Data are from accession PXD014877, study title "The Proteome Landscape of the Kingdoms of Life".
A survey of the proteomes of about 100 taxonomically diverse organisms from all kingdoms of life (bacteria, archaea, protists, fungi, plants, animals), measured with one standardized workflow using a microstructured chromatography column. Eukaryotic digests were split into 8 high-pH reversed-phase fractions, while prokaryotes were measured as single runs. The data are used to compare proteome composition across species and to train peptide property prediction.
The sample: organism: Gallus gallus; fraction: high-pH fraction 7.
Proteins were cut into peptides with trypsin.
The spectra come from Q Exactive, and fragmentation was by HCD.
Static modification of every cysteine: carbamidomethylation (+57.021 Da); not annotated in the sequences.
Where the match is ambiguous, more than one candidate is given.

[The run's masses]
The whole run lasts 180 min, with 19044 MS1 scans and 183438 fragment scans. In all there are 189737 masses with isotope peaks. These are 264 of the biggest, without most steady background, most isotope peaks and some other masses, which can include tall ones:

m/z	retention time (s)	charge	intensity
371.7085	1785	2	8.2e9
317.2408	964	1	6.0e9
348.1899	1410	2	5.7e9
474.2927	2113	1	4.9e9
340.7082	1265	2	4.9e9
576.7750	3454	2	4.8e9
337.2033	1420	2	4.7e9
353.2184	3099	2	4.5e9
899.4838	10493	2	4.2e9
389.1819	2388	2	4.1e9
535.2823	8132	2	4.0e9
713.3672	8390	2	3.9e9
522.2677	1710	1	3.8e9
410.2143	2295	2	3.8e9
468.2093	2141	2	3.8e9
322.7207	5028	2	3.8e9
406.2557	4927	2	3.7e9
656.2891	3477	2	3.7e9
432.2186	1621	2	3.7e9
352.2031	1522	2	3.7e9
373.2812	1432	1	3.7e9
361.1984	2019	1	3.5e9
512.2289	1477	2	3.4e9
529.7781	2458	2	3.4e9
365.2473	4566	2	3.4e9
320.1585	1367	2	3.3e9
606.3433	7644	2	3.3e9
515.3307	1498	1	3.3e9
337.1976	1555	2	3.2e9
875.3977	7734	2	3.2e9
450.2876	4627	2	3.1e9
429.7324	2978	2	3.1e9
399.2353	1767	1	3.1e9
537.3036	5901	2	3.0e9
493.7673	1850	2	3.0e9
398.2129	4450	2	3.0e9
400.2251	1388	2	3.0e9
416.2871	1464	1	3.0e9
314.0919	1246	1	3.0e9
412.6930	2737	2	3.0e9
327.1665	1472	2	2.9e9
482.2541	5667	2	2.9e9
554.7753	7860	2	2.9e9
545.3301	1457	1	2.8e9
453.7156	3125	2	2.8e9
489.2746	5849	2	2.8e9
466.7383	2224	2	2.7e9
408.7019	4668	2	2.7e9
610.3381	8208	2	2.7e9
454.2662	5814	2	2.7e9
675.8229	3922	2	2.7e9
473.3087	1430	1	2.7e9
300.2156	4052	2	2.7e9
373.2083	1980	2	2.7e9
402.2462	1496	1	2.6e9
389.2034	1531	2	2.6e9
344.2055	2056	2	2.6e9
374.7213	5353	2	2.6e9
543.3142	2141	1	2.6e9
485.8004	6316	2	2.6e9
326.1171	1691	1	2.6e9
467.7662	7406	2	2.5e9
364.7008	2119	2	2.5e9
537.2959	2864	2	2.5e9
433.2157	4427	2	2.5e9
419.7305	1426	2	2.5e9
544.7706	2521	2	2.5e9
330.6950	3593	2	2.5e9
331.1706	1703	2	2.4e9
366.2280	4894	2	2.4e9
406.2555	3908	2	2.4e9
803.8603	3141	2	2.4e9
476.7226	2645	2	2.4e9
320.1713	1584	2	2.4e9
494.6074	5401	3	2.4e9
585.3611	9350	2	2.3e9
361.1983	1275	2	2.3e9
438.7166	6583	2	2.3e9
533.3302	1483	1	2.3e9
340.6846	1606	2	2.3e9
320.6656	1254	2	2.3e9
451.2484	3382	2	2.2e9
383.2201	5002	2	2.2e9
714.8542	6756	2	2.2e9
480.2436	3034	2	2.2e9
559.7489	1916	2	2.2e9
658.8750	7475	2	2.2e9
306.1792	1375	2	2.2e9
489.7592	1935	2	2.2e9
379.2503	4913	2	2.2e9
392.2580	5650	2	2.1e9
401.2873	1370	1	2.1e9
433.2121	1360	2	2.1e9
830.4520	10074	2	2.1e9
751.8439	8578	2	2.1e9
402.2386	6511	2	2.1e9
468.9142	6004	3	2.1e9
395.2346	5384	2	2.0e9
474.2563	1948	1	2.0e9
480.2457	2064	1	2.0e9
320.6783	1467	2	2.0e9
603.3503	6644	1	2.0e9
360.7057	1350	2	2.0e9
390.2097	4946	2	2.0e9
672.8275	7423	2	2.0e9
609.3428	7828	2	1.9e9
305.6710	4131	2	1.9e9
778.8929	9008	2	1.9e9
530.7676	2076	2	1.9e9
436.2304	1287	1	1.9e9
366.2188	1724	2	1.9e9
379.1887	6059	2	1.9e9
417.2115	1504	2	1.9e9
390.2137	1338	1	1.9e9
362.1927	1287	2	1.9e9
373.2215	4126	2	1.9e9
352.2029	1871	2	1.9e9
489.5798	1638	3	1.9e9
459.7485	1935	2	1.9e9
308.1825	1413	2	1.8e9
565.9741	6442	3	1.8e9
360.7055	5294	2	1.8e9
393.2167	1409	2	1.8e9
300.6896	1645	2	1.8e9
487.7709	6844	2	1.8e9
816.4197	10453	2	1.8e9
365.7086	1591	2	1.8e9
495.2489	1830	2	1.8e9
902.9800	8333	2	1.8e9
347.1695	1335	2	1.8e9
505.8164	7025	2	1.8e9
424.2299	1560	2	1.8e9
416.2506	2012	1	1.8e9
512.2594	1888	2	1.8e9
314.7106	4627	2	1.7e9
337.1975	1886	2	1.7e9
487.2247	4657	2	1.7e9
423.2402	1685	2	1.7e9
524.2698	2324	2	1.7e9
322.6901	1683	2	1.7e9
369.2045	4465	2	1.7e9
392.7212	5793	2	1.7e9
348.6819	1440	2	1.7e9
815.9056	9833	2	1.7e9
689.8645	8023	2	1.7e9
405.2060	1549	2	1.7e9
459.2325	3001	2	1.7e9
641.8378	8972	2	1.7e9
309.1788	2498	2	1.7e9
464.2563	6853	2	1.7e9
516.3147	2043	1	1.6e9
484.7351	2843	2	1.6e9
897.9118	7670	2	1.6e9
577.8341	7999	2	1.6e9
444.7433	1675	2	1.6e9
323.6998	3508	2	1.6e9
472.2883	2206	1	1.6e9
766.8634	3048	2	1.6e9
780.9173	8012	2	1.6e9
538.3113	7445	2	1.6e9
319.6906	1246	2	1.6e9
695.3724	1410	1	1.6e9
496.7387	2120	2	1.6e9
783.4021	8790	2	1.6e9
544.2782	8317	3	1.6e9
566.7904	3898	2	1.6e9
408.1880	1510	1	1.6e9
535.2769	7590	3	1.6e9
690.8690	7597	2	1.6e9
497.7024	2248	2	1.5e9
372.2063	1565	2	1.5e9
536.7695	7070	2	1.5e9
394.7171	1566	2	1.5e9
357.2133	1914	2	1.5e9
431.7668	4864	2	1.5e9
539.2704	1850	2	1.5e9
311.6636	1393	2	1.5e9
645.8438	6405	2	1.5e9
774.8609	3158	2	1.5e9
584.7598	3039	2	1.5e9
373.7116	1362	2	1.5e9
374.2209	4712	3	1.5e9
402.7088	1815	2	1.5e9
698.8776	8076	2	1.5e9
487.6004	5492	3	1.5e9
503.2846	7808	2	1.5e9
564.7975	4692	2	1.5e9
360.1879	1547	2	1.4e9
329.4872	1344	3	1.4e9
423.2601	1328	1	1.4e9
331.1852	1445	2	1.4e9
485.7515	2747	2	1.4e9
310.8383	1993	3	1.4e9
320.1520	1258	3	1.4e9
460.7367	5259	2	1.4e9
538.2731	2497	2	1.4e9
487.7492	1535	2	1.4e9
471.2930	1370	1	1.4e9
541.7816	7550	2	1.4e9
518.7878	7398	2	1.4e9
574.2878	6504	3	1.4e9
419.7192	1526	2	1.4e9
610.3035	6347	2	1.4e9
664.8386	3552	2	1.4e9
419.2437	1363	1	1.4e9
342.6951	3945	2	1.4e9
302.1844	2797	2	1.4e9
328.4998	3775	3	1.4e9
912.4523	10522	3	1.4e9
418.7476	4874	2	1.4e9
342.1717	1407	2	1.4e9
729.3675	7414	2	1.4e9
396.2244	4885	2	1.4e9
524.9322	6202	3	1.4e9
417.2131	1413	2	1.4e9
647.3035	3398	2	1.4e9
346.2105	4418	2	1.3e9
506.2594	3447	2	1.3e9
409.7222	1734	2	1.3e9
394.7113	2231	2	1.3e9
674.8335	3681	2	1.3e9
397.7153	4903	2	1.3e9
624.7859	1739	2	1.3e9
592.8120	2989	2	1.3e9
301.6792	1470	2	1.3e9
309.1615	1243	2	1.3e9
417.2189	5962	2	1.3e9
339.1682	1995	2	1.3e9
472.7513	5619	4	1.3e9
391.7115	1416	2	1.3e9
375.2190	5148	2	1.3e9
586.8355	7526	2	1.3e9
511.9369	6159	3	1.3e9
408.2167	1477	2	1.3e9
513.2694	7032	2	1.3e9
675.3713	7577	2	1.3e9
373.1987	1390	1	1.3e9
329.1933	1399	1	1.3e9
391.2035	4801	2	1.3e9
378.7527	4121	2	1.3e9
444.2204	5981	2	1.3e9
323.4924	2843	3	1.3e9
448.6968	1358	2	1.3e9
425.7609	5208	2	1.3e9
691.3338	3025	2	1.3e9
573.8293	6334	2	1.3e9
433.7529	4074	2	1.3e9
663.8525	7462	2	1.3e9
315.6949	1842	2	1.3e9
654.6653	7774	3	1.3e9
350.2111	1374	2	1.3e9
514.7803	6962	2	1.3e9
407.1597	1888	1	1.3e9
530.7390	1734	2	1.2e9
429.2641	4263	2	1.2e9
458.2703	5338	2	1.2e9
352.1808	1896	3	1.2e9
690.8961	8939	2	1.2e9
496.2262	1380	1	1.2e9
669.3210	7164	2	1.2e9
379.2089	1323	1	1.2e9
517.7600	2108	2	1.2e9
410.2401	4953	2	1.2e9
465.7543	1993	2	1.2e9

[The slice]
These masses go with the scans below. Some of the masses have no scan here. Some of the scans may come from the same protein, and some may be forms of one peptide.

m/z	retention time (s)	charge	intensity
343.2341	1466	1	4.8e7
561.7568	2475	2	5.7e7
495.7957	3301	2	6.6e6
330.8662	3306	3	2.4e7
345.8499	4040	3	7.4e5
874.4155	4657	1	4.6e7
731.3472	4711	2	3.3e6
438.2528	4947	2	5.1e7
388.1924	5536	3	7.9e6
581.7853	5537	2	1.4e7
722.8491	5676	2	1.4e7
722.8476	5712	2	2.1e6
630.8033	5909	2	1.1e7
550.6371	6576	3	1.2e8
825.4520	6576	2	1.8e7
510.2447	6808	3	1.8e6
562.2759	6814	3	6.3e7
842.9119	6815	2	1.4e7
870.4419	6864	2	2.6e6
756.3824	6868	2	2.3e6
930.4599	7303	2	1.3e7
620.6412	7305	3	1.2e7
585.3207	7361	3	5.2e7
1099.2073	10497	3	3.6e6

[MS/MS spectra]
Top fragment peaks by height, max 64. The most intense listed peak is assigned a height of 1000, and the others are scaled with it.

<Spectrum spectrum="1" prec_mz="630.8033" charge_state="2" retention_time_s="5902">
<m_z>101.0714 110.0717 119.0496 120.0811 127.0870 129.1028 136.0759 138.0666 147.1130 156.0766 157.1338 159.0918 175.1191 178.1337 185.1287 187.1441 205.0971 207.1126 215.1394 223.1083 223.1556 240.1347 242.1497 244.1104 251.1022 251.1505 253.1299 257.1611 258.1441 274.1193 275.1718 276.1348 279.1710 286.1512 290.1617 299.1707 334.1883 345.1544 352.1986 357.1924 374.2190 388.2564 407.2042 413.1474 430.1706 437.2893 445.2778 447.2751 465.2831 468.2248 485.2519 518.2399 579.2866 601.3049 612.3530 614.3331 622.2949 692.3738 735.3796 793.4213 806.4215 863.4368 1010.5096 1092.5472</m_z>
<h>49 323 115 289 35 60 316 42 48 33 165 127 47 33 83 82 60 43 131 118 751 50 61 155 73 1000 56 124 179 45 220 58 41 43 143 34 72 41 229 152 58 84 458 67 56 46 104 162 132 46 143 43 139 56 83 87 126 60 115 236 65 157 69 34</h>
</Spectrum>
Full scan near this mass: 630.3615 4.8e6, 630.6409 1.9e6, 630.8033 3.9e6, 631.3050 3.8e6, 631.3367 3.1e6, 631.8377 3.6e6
Ranked matches:
#1 YSFGALSQPGPH [99%]
From: Transcription initiation factor TFIID subunit (TAF1, A0A8V0YZ12) (or a close relative)
Annotation:
156.0766  y1+
253.1299  y2+
407.2042  y4+
622.2949  y6+
735.3796  y7+
806.4215  y8+
863.4368  y9+
1010.5096  y10+
251.1022  b2+
138.0666  y1-H2O+
518.2399  y5-NH3+
223.1083  a2+
242.1497  internal-GAL
276.1348  internal-FGA
101.0714  Imm-Q
110.0717  Imm-H
120.0811  Imm-F
136.0759  Imm-Y

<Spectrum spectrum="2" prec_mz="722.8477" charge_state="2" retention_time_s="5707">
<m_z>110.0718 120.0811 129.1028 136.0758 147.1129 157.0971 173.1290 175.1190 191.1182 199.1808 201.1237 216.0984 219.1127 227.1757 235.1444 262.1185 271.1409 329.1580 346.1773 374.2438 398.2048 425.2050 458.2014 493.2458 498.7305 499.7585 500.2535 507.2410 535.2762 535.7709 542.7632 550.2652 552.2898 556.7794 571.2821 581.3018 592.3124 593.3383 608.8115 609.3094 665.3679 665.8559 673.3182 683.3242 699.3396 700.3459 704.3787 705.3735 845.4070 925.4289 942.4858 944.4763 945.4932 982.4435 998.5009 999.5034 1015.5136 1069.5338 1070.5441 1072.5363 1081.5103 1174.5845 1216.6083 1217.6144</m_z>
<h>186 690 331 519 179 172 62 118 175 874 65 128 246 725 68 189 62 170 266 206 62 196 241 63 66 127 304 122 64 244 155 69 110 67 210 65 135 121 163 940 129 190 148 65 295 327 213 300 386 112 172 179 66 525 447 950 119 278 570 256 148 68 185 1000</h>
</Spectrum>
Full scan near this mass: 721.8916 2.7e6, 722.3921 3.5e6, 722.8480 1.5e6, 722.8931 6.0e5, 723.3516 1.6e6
Ranked matches:
#1 LSYVGNNFGSGAMK [99%]
From: RNA polymerase I subunit E (POLR1E, A0A8V0X9P2)
Annotation:
147.1129  y1+
493.2458  y5+
550.2652  y6+
925.4289  y9+
982.4435  y10+
1081.5103  y11+
201.1237  b2+
129.1028  y1-H2O+
346.1773  b3-H2O+
173.1290  a2+
120.0811  Imm-F
136.0758  Imm-Y

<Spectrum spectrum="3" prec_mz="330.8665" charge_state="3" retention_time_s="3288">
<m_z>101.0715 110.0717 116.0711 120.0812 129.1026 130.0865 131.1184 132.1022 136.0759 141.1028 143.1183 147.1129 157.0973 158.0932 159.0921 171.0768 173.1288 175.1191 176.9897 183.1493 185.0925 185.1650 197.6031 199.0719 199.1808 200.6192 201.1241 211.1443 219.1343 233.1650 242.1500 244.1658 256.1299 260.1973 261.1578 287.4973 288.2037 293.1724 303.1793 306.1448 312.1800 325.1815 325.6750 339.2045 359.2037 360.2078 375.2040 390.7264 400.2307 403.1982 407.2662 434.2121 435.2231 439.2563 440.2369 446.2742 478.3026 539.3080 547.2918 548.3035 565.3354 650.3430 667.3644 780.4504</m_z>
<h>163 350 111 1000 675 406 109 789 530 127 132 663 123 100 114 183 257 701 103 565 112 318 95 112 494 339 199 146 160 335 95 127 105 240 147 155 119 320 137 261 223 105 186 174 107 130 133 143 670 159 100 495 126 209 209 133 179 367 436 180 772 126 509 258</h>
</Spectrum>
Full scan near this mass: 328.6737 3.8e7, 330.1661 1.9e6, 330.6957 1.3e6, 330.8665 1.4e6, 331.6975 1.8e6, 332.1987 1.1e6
Ranked matches:
#1 LPLQVQHR [99%]
From: Putative helicase MOV-10 (MOV10, Q5ZKD7)
Annotation:
175.1191  y1+
312.1800  y2+
440.2369  y3+
539.3080  y4+
667.3644  y5+
780.4504  y6+
390.7264  y6++
439.2563  y7++
293.1724  y7+++
211.1443  b2+
158.0932  y1-NH3+
650.3430  y5-NH3+
325.6750  y5-NH3++
400.2307  b7-NH3++
183.1493  a2+
339.2045  internal-PLQ
101.0715  Imm-Q
110.0717  Imm-H

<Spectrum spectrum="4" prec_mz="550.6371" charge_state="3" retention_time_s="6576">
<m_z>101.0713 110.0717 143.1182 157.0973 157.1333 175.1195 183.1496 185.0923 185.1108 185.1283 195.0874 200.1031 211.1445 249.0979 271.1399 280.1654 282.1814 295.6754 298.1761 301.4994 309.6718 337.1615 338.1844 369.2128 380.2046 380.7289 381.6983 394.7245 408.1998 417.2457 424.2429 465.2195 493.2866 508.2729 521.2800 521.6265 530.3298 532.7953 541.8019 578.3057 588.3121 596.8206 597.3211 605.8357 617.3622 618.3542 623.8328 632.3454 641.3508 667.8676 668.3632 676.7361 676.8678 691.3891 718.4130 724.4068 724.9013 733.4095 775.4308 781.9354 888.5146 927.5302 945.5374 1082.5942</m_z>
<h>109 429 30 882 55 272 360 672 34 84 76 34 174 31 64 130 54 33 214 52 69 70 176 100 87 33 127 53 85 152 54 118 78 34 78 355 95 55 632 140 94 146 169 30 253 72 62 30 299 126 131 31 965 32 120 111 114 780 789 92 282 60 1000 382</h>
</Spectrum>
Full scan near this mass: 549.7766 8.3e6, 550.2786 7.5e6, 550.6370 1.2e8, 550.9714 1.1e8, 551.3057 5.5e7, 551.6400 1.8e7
Ranked matches:
#1 SPLAAQHGLGTSLLER [99%]
From: Putative helicase MOV-10 (MOV10, Q5ZKD7)
Annotation:
175.1195  y1+
417.2457  y3+
530.3298  y4+
617.3622  y5+
718.4130  y6+
775.4308  y7+
888.5146  y8+
945.5374  y9+
1082.5942  y10+
541.8019  y10++
605.8357  y11++
641.3508  y12++
676.8678  y13++
733.4095  y14++
781.9354  y15++
521.6265  y15+++
185.0923  b2+
298.1761  b3+
369.2128  b4+
381.6983  b8++
927.5302  y9-H2O+
532.7953  y10-H2O++
596.8206  y11-H2O++
597.3211  y11-NH3++
632.3454  y12-H2O++
667.8676  y13-H2O++
724.4068  y14-H2O++
724.9013  y14-NH3++
280.1654  b3-H2O+
508.2729  b11-H2O++
157.0973  a2+
157.1333  internal-LA-CO
183.1496  internal-PL-CO
185.1283  internal-LA
195.0874  internal-HG
200.1031  internal-AQ
211.1445  internal-PL
271.1399  internal-AAQ
282.1814  internal-PLA
337.1615  internal-AQH
408.1998  internal-AAQH
101.0713  Imm-Q
110.0717  Imm-H
668.3632  y13-H2O++ isotope

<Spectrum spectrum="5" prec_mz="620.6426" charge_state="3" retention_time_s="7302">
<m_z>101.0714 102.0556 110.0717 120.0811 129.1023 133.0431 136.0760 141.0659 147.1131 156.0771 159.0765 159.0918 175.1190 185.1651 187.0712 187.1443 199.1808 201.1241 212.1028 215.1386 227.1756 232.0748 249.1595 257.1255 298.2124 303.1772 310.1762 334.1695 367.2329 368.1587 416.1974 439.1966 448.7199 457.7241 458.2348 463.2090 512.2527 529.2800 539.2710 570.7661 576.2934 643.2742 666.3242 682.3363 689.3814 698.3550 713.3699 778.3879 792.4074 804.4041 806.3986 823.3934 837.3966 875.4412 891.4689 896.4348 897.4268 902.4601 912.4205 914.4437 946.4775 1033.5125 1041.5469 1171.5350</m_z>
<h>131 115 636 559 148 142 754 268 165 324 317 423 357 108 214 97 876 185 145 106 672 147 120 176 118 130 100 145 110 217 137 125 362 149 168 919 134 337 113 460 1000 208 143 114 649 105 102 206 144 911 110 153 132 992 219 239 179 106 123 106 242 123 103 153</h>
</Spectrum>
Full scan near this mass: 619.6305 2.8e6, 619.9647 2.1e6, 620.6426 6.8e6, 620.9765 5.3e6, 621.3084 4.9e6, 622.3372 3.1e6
Ranked matches:
#1 ILACAPSNSAADLLCQR [99%]
From: Putative helicase MOV-10 (MOV10, Q5ZKD7)
Annotation:
175.1190  y1+
303.1772  y2+
463.2090  y3+
576.2934  y4+
689.3814  y5+
804.4041  y6+
875.4412  y7+
946.4775  y8+
1033.5125  y9+
666.3242  y12++
227.1756  b2+
298.2124  b3+
529.2800  b5+
713.3699  b7+
914.4437  b9+
1171.5350  b12+
896.4348  b9-H2O+
199.1808  a2+
141.0659  internal-SA-H2O
159.0765  internal-SA
187.0712  internal-AD
232.0748  internal-AC
416.1974  internal-LACA
101.0714  Imm-Q
133.0431  Imm-C(cam)

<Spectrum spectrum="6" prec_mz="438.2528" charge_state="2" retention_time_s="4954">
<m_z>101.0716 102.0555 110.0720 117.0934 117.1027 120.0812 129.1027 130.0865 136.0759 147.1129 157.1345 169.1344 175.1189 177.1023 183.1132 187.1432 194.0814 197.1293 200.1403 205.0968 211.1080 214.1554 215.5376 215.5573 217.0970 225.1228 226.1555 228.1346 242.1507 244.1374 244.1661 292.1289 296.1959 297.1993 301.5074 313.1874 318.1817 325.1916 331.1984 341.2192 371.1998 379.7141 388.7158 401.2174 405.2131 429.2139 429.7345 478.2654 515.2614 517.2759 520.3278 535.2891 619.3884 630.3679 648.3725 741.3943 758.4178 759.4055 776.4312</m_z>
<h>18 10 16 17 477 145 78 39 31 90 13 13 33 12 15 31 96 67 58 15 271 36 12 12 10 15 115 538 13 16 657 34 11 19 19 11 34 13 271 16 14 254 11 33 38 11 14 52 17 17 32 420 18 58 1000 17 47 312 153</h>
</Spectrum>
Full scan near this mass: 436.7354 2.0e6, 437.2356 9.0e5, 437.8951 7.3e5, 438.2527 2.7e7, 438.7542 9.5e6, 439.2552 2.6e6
Ranked matches:
#1 VQLGFSPK [99%]
From: Putative helicase MOV-10 (MOV10, Q5ZKD7)
Annotation:
147.1129  y1+
244.1661  y2+
331.1984  y3+
478.2654  y4+
535.2891  y5+
648.3725  y6+
776.4312  y7+
388.7158  y7++
228.1346  b2+
341.2192  b3+
129.1027  y1-H2O+
130.0865  y1-NH3+
226.1555  y2-H2O+
313.1874  y3-H2O+
517.2759  y5-H2O+
630.3679  y6-H2O+
758.4178  y7-H2O+
759.4055  y7-NH3+
379.7141  y7-H2O++
211.1080  b2-NH3+
200.1403  a2+
177.1023  internal-GF-CO
205.0968  internal-GF
214.1554  internal-QL-CO
242.1507  internal-QL
292.1289  internal-GFS
318.1817  internal-LGF
405.2131  internal-LGFS
101.0716  Imm-Q
120.0812  Imm-F

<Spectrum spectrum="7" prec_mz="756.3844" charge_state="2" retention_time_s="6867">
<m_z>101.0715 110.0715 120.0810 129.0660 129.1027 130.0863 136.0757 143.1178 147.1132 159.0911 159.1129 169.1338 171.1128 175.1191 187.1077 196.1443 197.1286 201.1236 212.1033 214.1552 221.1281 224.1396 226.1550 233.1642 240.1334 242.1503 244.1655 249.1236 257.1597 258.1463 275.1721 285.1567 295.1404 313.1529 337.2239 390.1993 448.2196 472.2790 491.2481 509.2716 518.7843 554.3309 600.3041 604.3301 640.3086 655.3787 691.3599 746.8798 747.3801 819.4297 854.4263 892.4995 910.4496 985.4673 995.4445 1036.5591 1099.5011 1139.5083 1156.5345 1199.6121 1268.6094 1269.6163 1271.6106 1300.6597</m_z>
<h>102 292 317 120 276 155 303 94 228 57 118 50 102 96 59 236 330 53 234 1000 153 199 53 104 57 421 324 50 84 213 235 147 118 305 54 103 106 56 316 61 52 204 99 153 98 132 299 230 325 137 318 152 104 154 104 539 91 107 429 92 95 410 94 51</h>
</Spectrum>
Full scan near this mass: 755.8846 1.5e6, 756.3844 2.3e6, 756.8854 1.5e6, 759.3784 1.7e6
Ranked matches:
#1 PNTYPFHTPVNPK [99%]
From: Transcription initiation factor TFIID subunit (TAF1, A0A8V0YZ12)
Annotation:
147.1132  y1+
244.1655  y2+
554.3309  y5+
655.3787  y6+
1036.5591  y9+
518.7843  y9++
1199.6121  y10+
1300.6597  y11+
212.1033  b2+
313.1529  b3+
1268.6094  b11+
129.1027  y1-H2O+
130.0863  y1-NH3+
226.1550  y2-H2O+
295.1404  b3-H2O+
285.1567  a3+
747.3801  precursor-H2O++
110.0715  Imm-H
120.0810  Imm-F
136.0757  Imm-Y

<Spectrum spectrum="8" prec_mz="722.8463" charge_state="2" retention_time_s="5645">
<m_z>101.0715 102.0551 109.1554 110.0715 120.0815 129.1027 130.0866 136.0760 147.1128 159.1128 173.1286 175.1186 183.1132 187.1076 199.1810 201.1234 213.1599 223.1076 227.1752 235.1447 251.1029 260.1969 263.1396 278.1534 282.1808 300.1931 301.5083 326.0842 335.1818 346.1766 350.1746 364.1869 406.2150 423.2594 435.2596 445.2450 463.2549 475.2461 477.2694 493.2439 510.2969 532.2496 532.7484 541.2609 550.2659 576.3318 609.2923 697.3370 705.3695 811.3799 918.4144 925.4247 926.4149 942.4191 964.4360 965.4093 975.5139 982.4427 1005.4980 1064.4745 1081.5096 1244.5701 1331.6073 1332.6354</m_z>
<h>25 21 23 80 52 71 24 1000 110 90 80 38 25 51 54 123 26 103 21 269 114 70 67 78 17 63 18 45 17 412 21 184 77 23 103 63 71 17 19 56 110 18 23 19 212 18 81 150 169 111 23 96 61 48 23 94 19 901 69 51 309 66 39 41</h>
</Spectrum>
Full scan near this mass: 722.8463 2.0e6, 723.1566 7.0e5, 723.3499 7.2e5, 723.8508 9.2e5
Same precursor as scan 2. Recurring here: scan 2's b2+, y1+, y5+, y6+, y9+, y10+ and y11+.
Ranked matches:
#1 LSYVGNNFGSGAMK [99%]
From: RNA polymerase I subunit E (POLR1E, A0A8V0X9P2)
Annotation:
147.1128  y1+
278.1534  y2+
406.2150  y4+
493.2439  y5+
550.2659  y6+
697.3370  y7+
811.3799  y8+
925.4247  y9+
982.4427  y10+
1081.5096  y11+
541.2609  y11++
1244.5701  y12+
1331.6073  y13+
201.1234  b2+
364.1869  b3+
463.2549  b4+
129.1027  y1-H2O+
130.0866  y1-NH3+
532.2496  y6-H2O+
964.4360  y10-H2O+
965.4093  y10-NH3+
1064.4745  y11-NH3+
532.7484  y11-NH3++
183.1132  b2-H2O+
346.1766  b3-H2O+
445.2450  b4-H2O+
173.1286  a2+
435.2596  a4+
223.1076  internal-SY-CO
235.1447  internal-YV-CO
251.1029  internal-SY
263.1396  internal-YV
120.0815  Imm-F
136.0760  Imm-Y

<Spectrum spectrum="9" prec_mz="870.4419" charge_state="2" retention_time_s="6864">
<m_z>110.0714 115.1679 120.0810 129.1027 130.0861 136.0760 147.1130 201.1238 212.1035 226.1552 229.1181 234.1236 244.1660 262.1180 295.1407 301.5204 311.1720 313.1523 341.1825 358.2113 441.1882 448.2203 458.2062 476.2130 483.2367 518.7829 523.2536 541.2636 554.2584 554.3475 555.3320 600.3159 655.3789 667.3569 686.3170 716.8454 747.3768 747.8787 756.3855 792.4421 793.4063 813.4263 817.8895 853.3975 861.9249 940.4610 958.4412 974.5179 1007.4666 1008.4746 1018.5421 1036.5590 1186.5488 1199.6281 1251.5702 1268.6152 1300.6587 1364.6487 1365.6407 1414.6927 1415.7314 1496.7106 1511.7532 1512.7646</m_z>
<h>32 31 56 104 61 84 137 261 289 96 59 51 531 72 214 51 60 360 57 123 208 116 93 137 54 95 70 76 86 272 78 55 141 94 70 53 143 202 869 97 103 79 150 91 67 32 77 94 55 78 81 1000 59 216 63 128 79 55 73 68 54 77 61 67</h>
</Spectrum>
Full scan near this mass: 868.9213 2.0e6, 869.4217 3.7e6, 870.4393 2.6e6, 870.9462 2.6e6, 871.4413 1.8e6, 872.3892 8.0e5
Compared with scan 7, this peptide measures about 228.12 Da heavier. Shared peaks include that scan's y1+, y2+, y6+, y9+, y9++, y10+ and y11+. Shifted by that mass: that scan's b3+ to 541.2636 (b5+ here), b11+ to 1496.7106 (b13+ here).
Ranked matches:
#1 DLPNTYPFHTPVNPK [99%]
From: Transcription initiation factor TFIID subunit (TAF1, A0A8V0YZ12)
Annotation:
147.1130  y1+
244.1660  y2+
358.2113  y3+
655.3789  y6+
792.4421  y7+
1036.5590  y9+
518.7829  y9++
1199.6281  y10+
600.3159  y10++
1300.6587  y11+
1511.7532  y13+
756.3855  y13++
229.1181  b2+
541.2636  b5+
1186.5488  b10+
1496.7106  b13+
129.1027  y1-H2O+
130.0861  y1-NH3+
226.1552  y2-H2O+
341.1825  y3-NH3+
1018.5421  y9-H2O+
747.3768  y13-H2O++
747.8787  y13-NH3++
523.2536  b5-H2O+
686.3170  b6-H2O+
1364.6487  b12-H2O+
1365.6407  b12-NH3+
201.1238  a2+
861.9249  precursor-NH3++
212.1035  internal-PN
295.1407  internal-PNT-H2O
311.1720  internal-PVN
313.1523  internal-PNT
476.2130  internal-PNTY
483.2367  internal-PFHT
110.0714  Imm-H
120.0810  Imm-F
136.0760  Imm-Y
1512.7646  y13+ isotope

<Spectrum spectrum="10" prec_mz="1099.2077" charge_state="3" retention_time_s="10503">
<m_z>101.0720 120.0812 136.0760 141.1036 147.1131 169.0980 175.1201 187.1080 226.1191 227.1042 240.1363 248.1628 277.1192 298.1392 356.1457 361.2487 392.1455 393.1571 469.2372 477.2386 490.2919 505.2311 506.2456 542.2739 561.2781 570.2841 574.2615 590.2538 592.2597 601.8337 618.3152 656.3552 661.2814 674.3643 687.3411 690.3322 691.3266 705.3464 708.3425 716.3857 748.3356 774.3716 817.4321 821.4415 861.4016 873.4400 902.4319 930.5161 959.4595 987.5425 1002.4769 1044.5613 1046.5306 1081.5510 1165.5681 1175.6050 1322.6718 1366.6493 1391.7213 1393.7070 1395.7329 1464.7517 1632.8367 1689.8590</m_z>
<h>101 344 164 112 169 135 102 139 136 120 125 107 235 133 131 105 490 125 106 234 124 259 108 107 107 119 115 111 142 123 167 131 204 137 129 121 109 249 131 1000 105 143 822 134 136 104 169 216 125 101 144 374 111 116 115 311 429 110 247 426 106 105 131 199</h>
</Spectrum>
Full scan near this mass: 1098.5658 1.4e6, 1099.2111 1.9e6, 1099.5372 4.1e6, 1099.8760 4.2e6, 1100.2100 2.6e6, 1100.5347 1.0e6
Ranked matches:
#1 FEDILSPAEYEALQGPAAAFMNITPEEITK [99%]
From: RNA polymerase I subunit E (POLR1E, A0A8V0X9P2)
Annotation:
147.1131  y1+
248.1628  y2+
361.2487  y3+
490.2919  y4+
716.3857  y6+
817.4321  y7+
930.5161  y8+
1044.5613  y9+
1175.6050  y10+
1322.6718  y11+
1393.7070  y12+
1464.7517  y13+
1632.8367  y15+
1689.8590  y16+
277.1192  b2+
392.1455  b3+
505.2311  b4+
618.3152  b5+
705.3464  b6+
873.4400  b8+
1002.4769  b9+
687.3411  b6-H2O+
477.2386  a4+
141.1036  internal-PA-CO
169.0980  internal-PA
226.1191  internal-GPA
227.1042  internal-PE
240.1363  internal-PAA
298.1392  internal-PAE
356.1457  internal-PEE
506.2456  internal-FMNI
661.2814  internal-PAEYEA
101.0720  Imm-Q
120.0812  Imm-F
136.0760  Imm-Y

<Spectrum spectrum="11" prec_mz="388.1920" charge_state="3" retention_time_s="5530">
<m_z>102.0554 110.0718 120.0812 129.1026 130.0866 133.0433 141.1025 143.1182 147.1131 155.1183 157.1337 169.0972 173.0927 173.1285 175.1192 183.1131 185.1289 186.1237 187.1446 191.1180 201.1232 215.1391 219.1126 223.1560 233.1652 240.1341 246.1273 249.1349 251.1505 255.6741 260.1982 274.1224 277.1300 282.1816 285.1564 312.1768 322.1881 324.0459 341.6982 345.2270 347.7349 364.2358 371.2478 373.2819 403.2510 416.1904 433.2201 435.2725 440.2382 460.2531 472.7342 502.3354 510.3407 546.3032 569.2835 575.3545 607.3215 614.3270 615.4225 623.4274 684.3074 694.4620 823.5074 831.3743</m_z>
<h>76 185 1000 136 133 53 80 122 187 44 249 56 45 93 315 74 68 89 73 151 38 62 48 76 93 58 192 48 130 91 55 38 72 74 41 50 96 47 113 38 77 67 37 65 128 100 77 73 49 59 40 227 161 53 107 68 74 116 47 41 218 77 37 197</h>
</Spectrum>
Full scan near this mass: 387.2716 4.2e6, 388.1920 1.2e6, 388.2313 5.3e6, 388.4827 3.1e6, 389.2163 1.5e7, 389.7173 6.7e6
Ranked matches:
#1 FALFDEQHR [99%]
From: Transcription initiation factor TFIID subunit (TAF1, A0A8V0YZ12)
Annotation:
175.1192  y1+
312.1768  y2+
440.2382  y3+
569.2835  y4+
684.3074  y5+
831.3743  y6+
416.1904  y6++
472.7342  y7++
219.1126  b2+
191.1180  a2+
102.0554  Imm-E
110.0718  Imm-H
120.0812  Imm-F

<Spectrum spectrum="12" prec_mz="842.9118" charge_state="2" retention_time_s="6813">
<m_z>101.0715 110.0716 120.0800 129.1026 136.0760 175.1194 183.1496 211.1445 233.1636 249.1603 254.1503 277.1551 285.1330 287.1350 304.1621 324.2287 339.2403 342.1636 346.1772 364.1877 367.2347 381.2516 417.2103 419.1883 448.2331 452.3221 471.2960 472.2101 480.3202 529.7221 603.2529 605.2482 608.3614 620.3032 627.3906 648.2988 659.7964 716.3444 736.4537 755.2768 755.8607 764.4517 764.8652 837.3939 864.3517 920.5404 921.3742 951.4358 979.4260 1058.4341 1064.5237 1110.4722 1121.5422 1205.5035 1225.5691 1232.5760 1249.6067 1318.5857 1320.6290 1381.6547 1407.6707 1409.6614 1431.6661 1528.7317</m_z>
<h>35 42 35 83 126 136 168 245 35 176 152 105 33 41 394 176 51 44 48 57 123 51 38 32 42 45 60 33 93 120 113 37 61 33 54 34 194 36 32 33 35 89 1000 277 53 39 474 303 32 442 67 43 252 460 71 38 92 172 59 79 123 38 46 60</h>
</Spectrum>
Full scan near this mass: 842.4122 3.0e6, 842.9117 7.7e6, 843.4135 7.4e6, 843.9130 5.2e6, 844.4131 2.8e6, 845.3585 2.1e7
Ranked matches:
#1 GVPIIFHGVCGEDER [99%]
From: Putative helicase MOV-10 (MOV10, Q5ZKD7)
Annotation:
175.1194  y1+
304.1621  y2+
419.1883  y3+
605.2482  y5+
864.3517  y7+
921.3742  y8+
1058.4341  y9+
529.7221  y9++
1205.5035  y10+
603.2529  y10++
1318.5857  y11+
659.7964  y11++
1431.6661  y12+
716.3444  y12++
1528.7317  y13+
764.8652  y13++
254.1503  b3+
367.2347  b4+
480.3202  b5+
627.3906  b6+
764.4517  b7+
920.5404  b9+
1381.6547  b13+
755.8607  b14++
287.1350  y2-NH3+
129.1026  a2+
339.2403  a4+
452.3221  a5+
736.4537  a7+
183.1496  internal-PI-CO
211.1445  internal-PI
285.1330  internal-FH
324.2287  internal-PII
471.2960  internal-PIIF
110.0716  Imm-H
120.0800  Imm-F

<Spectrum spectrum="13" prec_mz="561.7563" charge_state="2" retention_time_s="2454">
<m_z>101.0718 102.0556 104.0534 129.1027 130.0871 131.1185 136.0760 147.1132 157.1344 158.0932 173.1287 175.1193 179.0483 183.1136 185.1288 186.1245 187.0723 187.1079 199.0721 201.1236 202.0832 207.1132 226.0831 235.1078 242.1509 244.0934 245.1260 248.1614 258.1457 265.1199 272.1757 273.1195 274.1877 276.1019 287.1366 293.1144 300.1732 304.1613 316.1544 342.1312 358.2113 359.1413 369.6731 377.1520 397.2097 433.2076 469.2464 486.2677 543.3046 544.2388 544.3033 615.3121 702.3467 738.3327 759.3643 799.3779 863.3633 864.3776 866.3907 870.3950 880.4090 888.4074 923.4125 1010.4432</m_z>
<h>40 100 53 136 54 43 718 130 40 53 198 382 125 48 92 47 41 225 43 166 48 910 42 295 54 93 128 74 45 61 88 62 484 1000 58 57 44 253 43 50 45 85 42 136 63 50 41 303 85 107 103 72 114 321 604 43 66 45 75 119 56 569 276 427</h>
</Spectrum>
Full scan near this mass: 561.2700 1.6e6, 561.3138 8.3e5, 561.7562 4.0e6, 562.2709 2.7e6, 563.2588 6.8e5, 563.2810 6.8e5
Ranked matches:
#1 AYEGSEPDVR [99%]
From: Putative helicase MOV-10 (MOV10, Q5ZKD7)
Annotation:
175.1193  y1+
274.1877  y2+
486.2677  y4+
615.3121  y5+
702.3467  y6+
759.3643  y7+
888.4074  y8+
235.1078  b2+
158.0932  y1-NH3+
469.2464  y4-NH3+
870.3950  y8-H2O+
207.1132  a2+
187.0723  internal-EG
265.1199  internal-YE-CO
293.1144  internal-YE
342.1312  internal-EPD
102.0556  Imm-E
136.0760  Imm-Y
Probably mixed in: ISGGAPEDSYK [z=2] - y1+ 147.1132, b2+ 201.1236, b3+ 258.1457, y3+ 397.2097, y6+ 738.3327, y8+ 866.3907, y9+ 923.4125, y10+ 1010.4432

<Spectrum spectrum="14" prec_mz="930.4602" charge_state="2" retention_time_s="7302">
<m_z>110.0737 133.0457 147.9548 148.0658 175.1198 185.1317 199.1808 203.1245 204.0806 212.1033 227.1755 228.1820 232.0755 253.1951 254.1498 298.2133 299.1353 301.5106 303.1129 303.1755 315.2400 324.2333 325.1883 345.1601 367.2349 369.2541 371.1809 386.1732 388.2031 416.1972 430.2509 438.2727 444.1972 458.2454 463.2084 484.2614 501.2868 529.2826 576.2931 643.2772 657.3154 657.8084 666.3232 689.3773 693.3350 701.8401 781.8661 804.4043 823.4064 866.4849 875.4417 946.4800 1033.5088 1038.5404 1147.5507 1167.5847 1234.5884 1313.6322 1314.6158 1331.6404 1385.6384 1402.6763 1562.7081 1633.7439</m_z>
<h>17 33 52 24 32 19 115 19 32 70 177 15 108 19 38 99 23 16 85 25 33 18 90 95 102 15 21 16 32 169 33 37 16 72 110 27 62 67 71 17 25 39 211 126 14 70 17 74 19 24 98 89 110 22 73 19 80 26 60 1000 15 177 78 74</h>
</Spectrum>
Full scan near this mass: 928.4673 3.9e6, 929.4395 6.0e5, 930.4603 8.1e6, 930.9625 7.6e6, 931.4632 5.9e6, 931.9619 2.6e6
Same neutral mass as scan 5, in a different charge state and at about the same time. Recurring here: that scan's y3+, y4+, y5+, y6+, y7+, y8+, y9+ and y12++.
Ranked matches:
#1 ILACAPSNSAADLLCQR [99%]
From: Putative helicase MOV-10 (MOV10, Q5ZKD7)
Annotation:
175.1198  y1+
303.1755  y2+
463.2084  y3+
576.2931  y4+
689.3773  y5+
804.4043  y6+
875.4417  y7+
946.4800  y8+
1033.5088  y9+
1147.5507  y10+
1234.5884  y11+
1331.6404  y12+
666.3232  y12++
1402.6763  y13+
701.8401  y13++
1562.7081  y14+
1633.7439  y15+
227.1755  b2+
298.2133  b3+
458.2454  b4+
529.2826  b5+
1313.6322  y12-H2O+
1314.6158  y12-NH3+
657.3154  y12-H2O++
657.8084  y12-NH3++
1385.6384  y13-NH3+
693.3350  y13-NH3++
199.1808  a2+
430.2509  a4+
501.2868  a5+
204.0806  internal-AC-CO
232.0755  internal-AC
299.1353  internal-PSN
303.1129  internal-ACA
345.1601  internal-LAC
416.1972  internal-LACA

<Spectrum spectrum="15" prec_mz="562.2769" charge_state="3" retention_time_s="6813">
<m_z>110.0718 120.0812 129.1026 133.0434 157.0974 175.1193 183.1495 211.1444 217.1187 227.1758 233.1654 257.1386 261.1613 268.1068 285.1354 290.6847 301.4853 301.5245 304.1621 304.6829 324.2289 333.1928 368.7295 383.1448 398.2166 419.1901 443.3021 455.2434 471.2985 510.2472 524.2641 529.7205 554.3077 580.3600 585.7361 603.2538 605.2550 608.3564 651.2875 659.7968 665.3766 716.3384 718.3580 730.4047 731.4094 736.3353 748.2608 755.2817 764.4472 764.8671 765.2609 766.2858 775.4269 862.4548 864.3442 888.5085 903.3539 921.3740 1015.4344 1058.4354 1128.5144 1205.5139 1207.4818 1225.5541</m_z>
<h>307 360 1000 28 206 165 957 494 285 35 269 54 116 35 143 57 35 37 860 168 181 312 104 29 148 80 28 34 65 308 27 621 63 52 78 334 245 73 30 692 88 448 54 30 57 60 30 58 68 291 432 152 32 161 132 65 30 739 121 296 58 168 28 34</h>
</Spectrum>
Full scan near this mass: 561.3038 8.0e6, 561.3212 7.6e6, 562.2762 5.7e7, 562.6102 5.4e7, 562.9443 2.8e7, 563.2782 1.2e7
The same neutral mass as scan 12, in a different charge state and at about the same time. Shared peaks include scan 12's y5+, y8+, y9+, y9++, y10++, y11++, y12++ and y13++.
Ranked matches:
#1 GVPIIFHGVCGEDER [99%]
From: Putative helicase MOV-10 (MOV10, Q5ZKD7)
Annotation:
175.1193  y1+
304.1621  y2+
419.1901  y3+
605.2550  y5+
383.1448  y6++
921.3740  y8+
1058.4354  y9+
529.7205  y9++
603.2538  y10++
659.7968  y11++
716.3384  y12++
764.8671  y13++
510.2472  y13+++
157.0974  b2+
764.4472  b7+
748.2608  y6-NH3+
651.2875  y11-NH3++
129.1026  a2+
183.1495  internal-PI-CO
211.1444  internal-PI
227.1758  internal-II
233.1654  internal-IF-CO
257.1386  internal-FH-CO
261.1613  internal-IF
285.1354  internal-FH
324.2289  internal-PII
398.2166  internal-IFH
455.2434  internal-IFHG
471.2985  internal-PIIF
608.3564  internal-PIIFH
665.3766  internal-PIIFHG
110.0718  Imm-H
120.0812  Imm-F
133.0434  Imm-C(cam)

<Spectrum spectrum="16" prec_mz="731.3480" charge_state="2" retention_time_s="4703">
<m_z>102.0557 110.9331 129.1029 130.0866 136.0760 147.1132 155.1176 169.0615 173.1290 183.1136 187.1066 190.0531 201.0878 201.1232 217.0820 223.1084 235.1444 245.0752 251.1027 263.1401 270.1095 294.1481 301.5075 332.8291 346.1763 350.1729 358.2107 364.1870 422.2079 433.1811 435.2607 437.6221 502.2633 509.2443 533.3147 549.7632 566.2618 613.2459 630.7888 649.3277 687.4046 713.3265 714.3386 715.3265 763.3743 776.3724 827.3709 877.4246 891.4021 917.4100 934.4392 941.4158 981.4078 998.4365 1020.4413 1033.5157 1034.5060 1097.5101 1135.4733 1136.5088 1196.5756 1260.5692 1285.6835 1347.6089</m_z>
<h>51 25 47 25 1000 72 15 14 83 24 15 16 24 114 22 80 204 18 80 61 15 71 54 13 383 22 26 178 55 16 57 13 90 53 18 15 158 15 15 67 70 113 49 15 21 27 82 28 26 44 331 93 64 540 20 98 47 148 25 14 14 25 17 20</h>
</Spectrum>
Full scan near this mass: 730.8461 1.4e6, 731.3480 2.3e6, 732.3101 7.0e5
Ranked matches:
#1 LSYVGNNFGSGAM(ox)K picked at isotope +1 [99%]
From: RNA polymerase I subunit E (POLR1E, A0A8V0X9P2)
Annotation:
147.1132  y1+
294.1481  y2+
422.2079  y4+
509.2443  y5+
566.2618  y6+
713.3265  y7+
827.3709  y8+
941.4158  y9+
998.4365  y10+
1097.5101  y11+
1260.5692  y12+
630.7888  y12++
1347.6089  y13+
201.1232  b2+
364.1870  b3+
129.1029  y1-H2O+
130.0866  y1-NH3+
358.2107  y4-CH4SO+
649.3277  y7-CH4SO+
763.3743  y8-CH4SO+
981.4078  y10-NH3+
1196.5756  y12-CH4SO+
183.1136  b2-H2O+
346.1763  b3-H2O+
502.2633  b5-H2O+
877.4246  b8-H2O+
934.4392  b9-H2O+
173.1290  a2+
223.1084  internal-SY-CO
235.1444  internal-YV-CO
251.1027  internal-SY
263.1401  internal-YV
350.1729  internal-SYV
433.1811  internal-GNNF
136.0760  Imm-Y

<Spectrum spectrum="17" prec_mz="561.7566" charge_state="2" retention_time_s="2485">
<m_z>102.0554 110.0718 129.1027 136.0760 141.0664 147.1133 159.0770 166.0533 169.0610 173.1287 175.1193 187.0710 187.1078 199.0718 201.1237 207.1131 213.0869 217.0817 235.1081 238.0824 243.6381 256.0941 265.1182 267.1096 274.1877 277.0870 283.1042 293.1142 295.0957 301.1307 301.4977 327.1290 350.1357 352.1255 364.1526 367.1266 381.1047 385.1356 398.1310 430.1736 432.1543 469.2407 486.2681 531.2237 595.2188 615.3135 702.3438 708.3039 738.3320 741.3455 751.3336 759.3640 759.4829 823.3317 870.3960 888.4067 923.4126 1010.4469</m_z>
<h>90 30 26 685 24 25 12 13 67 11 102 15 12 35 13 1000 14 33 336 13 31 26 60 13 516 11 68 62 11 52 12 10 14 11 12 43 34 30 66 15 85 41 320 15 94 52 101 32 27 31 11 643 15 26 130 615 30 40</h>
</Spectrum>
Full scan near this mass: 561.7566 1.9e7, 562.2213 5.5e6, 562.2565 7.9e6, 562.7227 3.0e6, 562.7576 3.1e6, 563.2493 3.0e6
The same precursor as scan 13. Recurring here: scan 13's b2+, y1+, y2+, y4+, y5+, y6+, y7+ and y8+.
Ranked matches:
#1 AYEGSEPDVR [99%]
From: Putative helicase MOV-10 (MOV10, Q5ZKD7)
Annotation:
175.1193  y1+
274.1877  y2+
486.2681  y4+
615.3135  y5+
702.3438  y6+
759.3640  y7+
888.4067  y8+
235.1081  b2+
364.1526  b3+
469.2407  y4-NH3+
870.3960  y8-H2O+
207.1131  a2+
159.0770  internal-EG-CO
169.0610  internal-EG-H2O
187.0710  internal-EG
199.0718  internal-SE-H2O
213.0869  internal-PD
217.0817  internal-SE
265.1182  internal-YE-CO
293.1142  internal-YE
350.1357  internal-YEG
102.0554  Imm-E
136.0760  Imm-Y

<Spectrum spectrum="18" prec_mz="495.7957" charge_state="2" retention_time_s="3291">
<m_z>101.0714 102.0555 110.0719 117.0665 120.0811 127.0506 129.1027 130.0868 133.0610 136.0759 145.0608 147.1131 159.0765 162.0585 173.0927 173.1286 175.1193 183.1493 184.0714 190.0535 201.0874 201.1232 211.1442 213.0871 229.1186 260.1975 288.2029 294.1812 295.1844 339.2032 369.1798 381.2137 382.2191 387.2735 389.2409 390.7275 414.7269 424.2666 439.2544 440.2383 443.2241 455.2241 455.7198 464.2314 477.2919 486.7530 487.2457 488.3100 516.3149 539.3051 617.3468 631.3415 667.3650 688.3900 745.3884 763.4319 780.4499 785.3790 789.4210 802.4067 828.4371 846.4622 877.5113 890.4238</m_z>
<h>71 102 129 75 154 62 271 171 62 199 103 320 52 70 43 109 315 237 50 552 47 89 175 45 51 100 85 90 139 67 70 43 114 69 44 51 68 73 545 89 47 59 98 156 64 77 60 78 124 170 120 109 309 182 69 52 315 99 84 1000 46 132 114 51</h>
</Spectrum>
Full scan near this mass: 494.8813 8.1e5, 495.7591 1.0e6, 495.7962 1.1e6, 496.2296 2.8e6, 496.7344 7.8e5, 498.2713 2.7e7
Same neutral mass as scan 3, at another charge and at about the same time. Recurring here: that scan's b2+, y1+, y3+, y4+, y5+, y6+, y6++ and y7++.
Ranked matches:
#1 LPLQVQHR [99%]
From: Putative helicase MOV-10 (MOV10, Q5ZKD7)
Annotation:
175.1193  y1+
440.2383  y3+
539.3051  y4+
667.3650  y5+
780.4499  y6+
390.7275  y6++
877.5113  y7+
439.2544  y7++
211.1442  b2+
763.4319  y6-NH3+
382.2191  y6-NH3++
183.1493  a2+
339.2032  internal-PLQ
101.0714  Imm-Q
110.0719  Imm-H

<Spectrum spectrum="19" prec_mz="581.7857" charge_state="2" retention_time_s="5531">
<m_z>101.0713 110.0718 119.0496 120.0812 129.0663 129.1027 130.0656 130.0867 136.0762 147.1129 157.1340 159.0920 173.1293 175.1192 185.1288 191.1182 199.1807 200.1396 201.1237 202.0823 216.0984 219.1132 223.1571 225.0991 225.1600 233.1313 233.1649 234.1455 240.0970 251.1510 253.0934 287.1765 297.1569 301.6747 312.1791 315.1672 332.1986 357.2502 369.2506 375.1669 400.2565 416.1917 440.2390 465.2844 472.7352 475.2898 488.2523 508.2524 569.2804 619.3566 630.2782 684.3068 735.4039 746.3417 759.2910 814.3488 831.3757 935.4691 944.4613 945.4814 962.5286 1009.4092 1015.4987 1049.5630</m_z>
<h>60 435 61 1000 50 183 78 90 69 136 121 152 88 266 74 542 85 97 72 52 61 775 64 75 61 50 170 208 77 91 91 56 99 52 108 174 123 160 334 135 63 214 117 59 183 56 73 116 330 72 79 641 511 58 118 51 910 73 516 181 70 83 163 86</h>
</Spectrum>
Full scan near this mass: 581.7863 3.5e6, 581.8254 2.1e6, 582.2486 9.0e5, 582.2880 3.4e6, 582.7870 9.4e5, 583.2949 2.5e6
The same neutral mass as scan 11, at another charge and at about the same time. Recurring here: that scan's y1+, y2+, y3+, y4+, y5+, y6+, y6++ and y7++.
Ranked matches:
#1 FALFDEQHR [99%]
From: Transcription initiation factor TFIID subunit (TAF1, A0A8V0YZ12)
Annotation:
175.1192  y1+
312.1791  y2+
440.2390  y3+
569.2804  y4+
684.3068  y5+
831.3757  y6+
416.1917  y6++
944.4613  y7+
472.7352  y7++
1015.4987  y8+
508.2524  y8++
219.1132  b2+
332.1986  b3+
814.3488  y6-NH3+
191.1182  a2+
157.1340  internal-AL-CO
185.1288  internal-AL
101.0713  Imm-Q
110.0718  Imm-H
120.0812  Imm-F

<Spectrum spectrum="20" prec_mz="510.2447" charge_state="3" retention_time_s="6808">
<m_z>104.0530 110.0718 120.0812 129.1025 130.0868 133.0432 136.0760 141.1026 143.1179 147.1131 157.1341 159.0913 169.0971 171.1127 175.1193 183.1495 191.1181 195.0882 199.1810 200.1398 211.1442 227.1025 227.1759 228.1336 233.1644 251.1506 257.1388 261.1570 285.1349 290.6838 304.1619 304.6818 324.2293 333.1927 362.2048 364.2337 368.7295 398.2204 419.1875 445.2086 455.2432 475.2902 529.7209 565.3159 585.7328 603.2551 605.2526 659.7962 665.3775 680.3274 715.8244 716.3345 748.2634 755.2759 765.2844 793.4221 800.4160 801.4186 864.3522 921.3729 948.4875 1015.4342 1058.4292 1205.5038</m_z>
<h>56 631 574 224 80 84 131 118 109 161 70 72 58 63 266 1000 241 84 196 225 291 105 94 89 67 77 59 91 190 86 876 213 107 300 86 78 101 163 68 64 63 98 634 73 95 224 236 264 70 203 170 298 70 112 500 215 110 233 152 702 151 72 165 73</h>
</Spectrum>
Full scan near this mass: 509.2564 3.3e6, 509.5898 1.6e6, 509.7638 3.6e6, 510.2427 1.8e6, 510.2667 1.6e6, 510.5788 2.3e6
Relative to scan 15, the neutral mass is about 156.10 Da lighter. Recurring here: that scan's y3+, y5+, y8+, y9+, y9++, y10++, y11++ and y12++.
Ranked matches:
#1 PIIFHGVCGEDER [99%]
From: Putative helicase MOV-10 (MOV10, Q5ZKD7)
Annotation:
175.1193  y1+
304.1619  y2+
419.1875  y3+
605.2526  y5+
765.2844  y6+
864.3522  y7+
921.3729  y8+
1058.4292  y9+
529.7209  y9++
1205.5038  y10+
603.2551  y10++
659.7962  y11++
716.3345  y12++
211.1442  b2+
324.2293  b3+
304.6818  b5++
665.3775  b6+
333.1927  b6++
748.2634  y6-NH3+
183.1495  a2+
195.0882  internal-HG
199.1810  internal-II-CO
227.1759  internal-II
257.1388  internal-FH-CO
285.1349  internal-FH
398.2204  internal-IFH
455.2432  internal-IFHG
110.0718  Imm-H
120.0812  Imm-F
133.0432  Imm-C(cam)

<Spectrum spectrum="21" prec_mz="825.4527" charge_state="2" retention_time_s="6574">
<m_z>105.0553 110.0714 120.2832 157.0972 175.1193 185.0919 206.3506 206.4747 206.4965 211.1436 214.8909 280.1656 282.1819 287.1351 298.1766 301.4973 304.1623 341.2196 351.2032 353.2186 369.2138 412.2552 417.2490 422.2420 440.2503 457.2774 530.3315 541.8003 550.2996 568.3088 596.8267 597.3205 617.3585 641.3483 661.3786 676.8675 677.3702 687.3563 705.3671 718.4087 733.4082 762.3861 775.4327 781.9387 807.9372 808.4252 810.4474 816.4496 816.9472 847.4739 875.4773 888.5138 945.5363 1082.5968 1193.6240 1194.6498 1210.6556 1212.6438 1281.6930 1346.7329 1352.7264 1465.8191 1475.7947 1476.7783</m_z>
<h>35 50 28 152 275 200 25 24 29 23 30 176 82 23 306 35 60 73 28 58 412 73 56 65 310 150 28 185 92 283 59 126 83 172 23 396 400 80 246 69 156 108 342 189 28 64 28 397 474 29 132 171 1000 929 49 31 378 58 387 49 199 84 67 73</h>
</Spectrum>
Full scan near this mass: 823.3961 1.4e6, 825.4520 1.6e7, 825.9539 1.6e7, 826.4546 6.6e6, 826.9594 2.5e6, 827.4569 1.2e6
The same neutral mass as scan 4, at another charge and at about the same time. The peaks in common include that scan's y8+, y9+, y10+, y10++, y12++, y13++, y14++ and y15++.
Ranked matches:
#1 SPLAAQHGLGTSLLER [99%]
From: Putative helicase MOV-10 (MOV10, Q5ZKD7)
Annotation:
175.1193  y1+
304.1623  y2+
417.2490  y3+
530.3315  y4+
617.3585  y5+
718.4087  y6+
775.4327  y7+
888.5138  y8+
945.5363  y9+
1082.5968  y10+
541.8003  y10++
1210.6556  y11+
1281.6930  y12+
641.3483  y12++
1352.7264  y13+
676.8675  y13++
1465.8191  y14+
733.4082  y14++
781.9387  y15++
185.0919  b2+
298.1766  b3+
369.2138  b4+
440.2503  b5+
568.3088  b6+
705.3671  b7+
762.3861  b8+
875.4773  b9+
1346.7329  b14+
1475.7947  b15+
287.1351  y2-NH3+
1193.6240  y11-NH3+
596.8267  y11-H2O++
597.3205  y11-NH3++
280.1656  b3-H2O+
351.2032  b4-H2O+
422.2420  b5-H2O+
550.2996  b6-H2O+
687.3563  b7-H2O+
157.0972  a2+
341.2196  a4+
412.2552  a5+
677.3702  a7+
847.4739  a9+
816.4496  precursor-H2O++
816.9472  precursor-NH3++
211.1436  internal-PL
282.1819  internal-PLA
353.2186  internal-PLAA
110.0714  Imm-H

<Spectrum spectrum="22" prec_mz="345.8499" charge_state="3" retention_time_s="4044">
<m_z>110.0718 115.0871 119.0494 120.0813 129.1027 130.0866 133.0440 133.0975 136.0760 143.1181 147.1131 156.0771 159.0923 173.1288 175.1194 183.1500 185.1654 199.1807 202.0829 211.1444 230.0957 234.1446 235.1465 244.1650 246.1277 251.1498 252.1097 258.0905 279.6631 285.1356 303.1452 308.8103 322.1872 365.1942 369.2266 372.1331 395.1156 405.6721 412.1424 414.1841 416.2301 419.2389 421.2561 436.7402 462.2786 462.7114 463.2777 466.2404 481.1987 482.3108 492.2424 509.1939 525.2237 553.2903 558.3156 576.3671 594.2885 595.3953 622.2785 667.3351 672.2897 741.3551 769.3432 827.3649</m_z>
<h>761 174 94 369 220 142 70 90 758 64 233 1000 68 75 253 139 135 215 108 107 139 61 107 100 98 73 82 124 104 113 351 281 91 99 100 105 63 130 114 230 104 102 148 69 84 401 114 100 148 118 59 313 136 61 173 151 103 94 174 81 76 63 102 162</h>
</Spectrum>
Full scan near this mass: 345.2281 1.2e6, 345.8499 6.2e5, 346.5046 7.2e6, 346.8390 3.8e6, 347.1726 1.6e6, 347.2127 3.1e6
Ranked matches:
#1 YSNLHVFR [99%]
From: Hexosyltransferase (CHPF, A0A8V0ZC44)
Annotation:
175.1194  y1+
322.1872  y2+
421.2561  y3+
558.3156  y4+
279.6631  y4++
436.7402  y7++
365.1942  internal-NLH
110.0718  Imm-H
120.0813  Imm-F
136.0760  Imm-Y

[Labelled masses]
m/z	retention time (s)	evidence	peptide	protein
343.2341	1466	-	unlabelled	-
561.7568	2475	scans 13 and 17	AYEGSEPDVR	MOV10
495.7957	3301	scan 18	LPLQVQHR	MOV10
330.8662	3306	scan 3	LPLQVQHR	MOV10
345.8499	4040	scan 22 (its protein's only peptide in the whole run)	YSNLHVFR	CHPF (rests on one peptide)
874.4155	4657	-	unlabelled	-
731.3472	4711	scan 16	LSYVGNNFGSGAM(ox)K picked at isotope +1	POLR1E
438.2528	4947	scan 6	VQLGFSPK	MOV10
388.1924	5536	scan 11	FALFDEQHR	TAF1
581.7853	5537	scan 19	FALFDEQHR	TAF1
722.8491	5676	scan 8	LSYVGNNFGSGAMK	POLR1E
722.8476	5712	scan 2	LSYVGNNFGSGAMK	POLR1E
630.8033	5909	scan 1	YSFGALSQPGPH	TAF1 (or a close relative)
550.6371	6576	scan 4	SPLAAQHGLGTSLLER	MOV10
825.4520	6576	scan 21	SPLAAQHGLGTSLLER	MOV10
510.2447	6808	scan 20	PIIFHGVCGEDER	MOV10
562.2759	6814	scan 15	GVPIIFHGVCGEDER	MOV10
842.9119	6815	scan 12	GVPIIFHGVCGEDER	MOV10
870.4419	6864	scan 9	DLPNTYPFHTPVNPK	TAF1
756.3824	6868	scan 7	PNTYPFHTPVNPK	TAF1
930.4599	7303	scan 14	ILACAPSNSAADLLCQR	MOV10
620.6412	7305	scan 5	ILACAPSNSAADLLCQR	MOV10
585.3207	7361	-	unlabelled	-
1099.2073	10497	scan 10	FEDILSPAEYEALQGPAAAFMNITPEEITK	POLR1E

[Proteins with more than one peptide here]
- Scans 1, 7, 9, 11 and 19: 4 peptides of Transcription initiation factor TFIID subunit (TAF1, A0A8V0YZ12). These scans cover residues 605-616, 1210-1218 and 1399-1413 of its 1860 residues. 1 of the peptides could also come from a close relative.
- Scans 2, 8, 10 and 16: 2 peptides of RNA polymerase I subunit E (POLR1E, A0A8V0X9P2). These scans cover residues 62-75 and 210-239 of its 413 residues.
- Scans 3, 4, 5, 6, 12, 13, 14, 15, 17, 18, 20 and 21: 7 peptides of Putative helicase MOV-10 (MOV10, Q5ZKD7). These scans cover residues 417-424, 444-451, 542-558, 685-700, 748-757 and 770-784 of its 967 residues.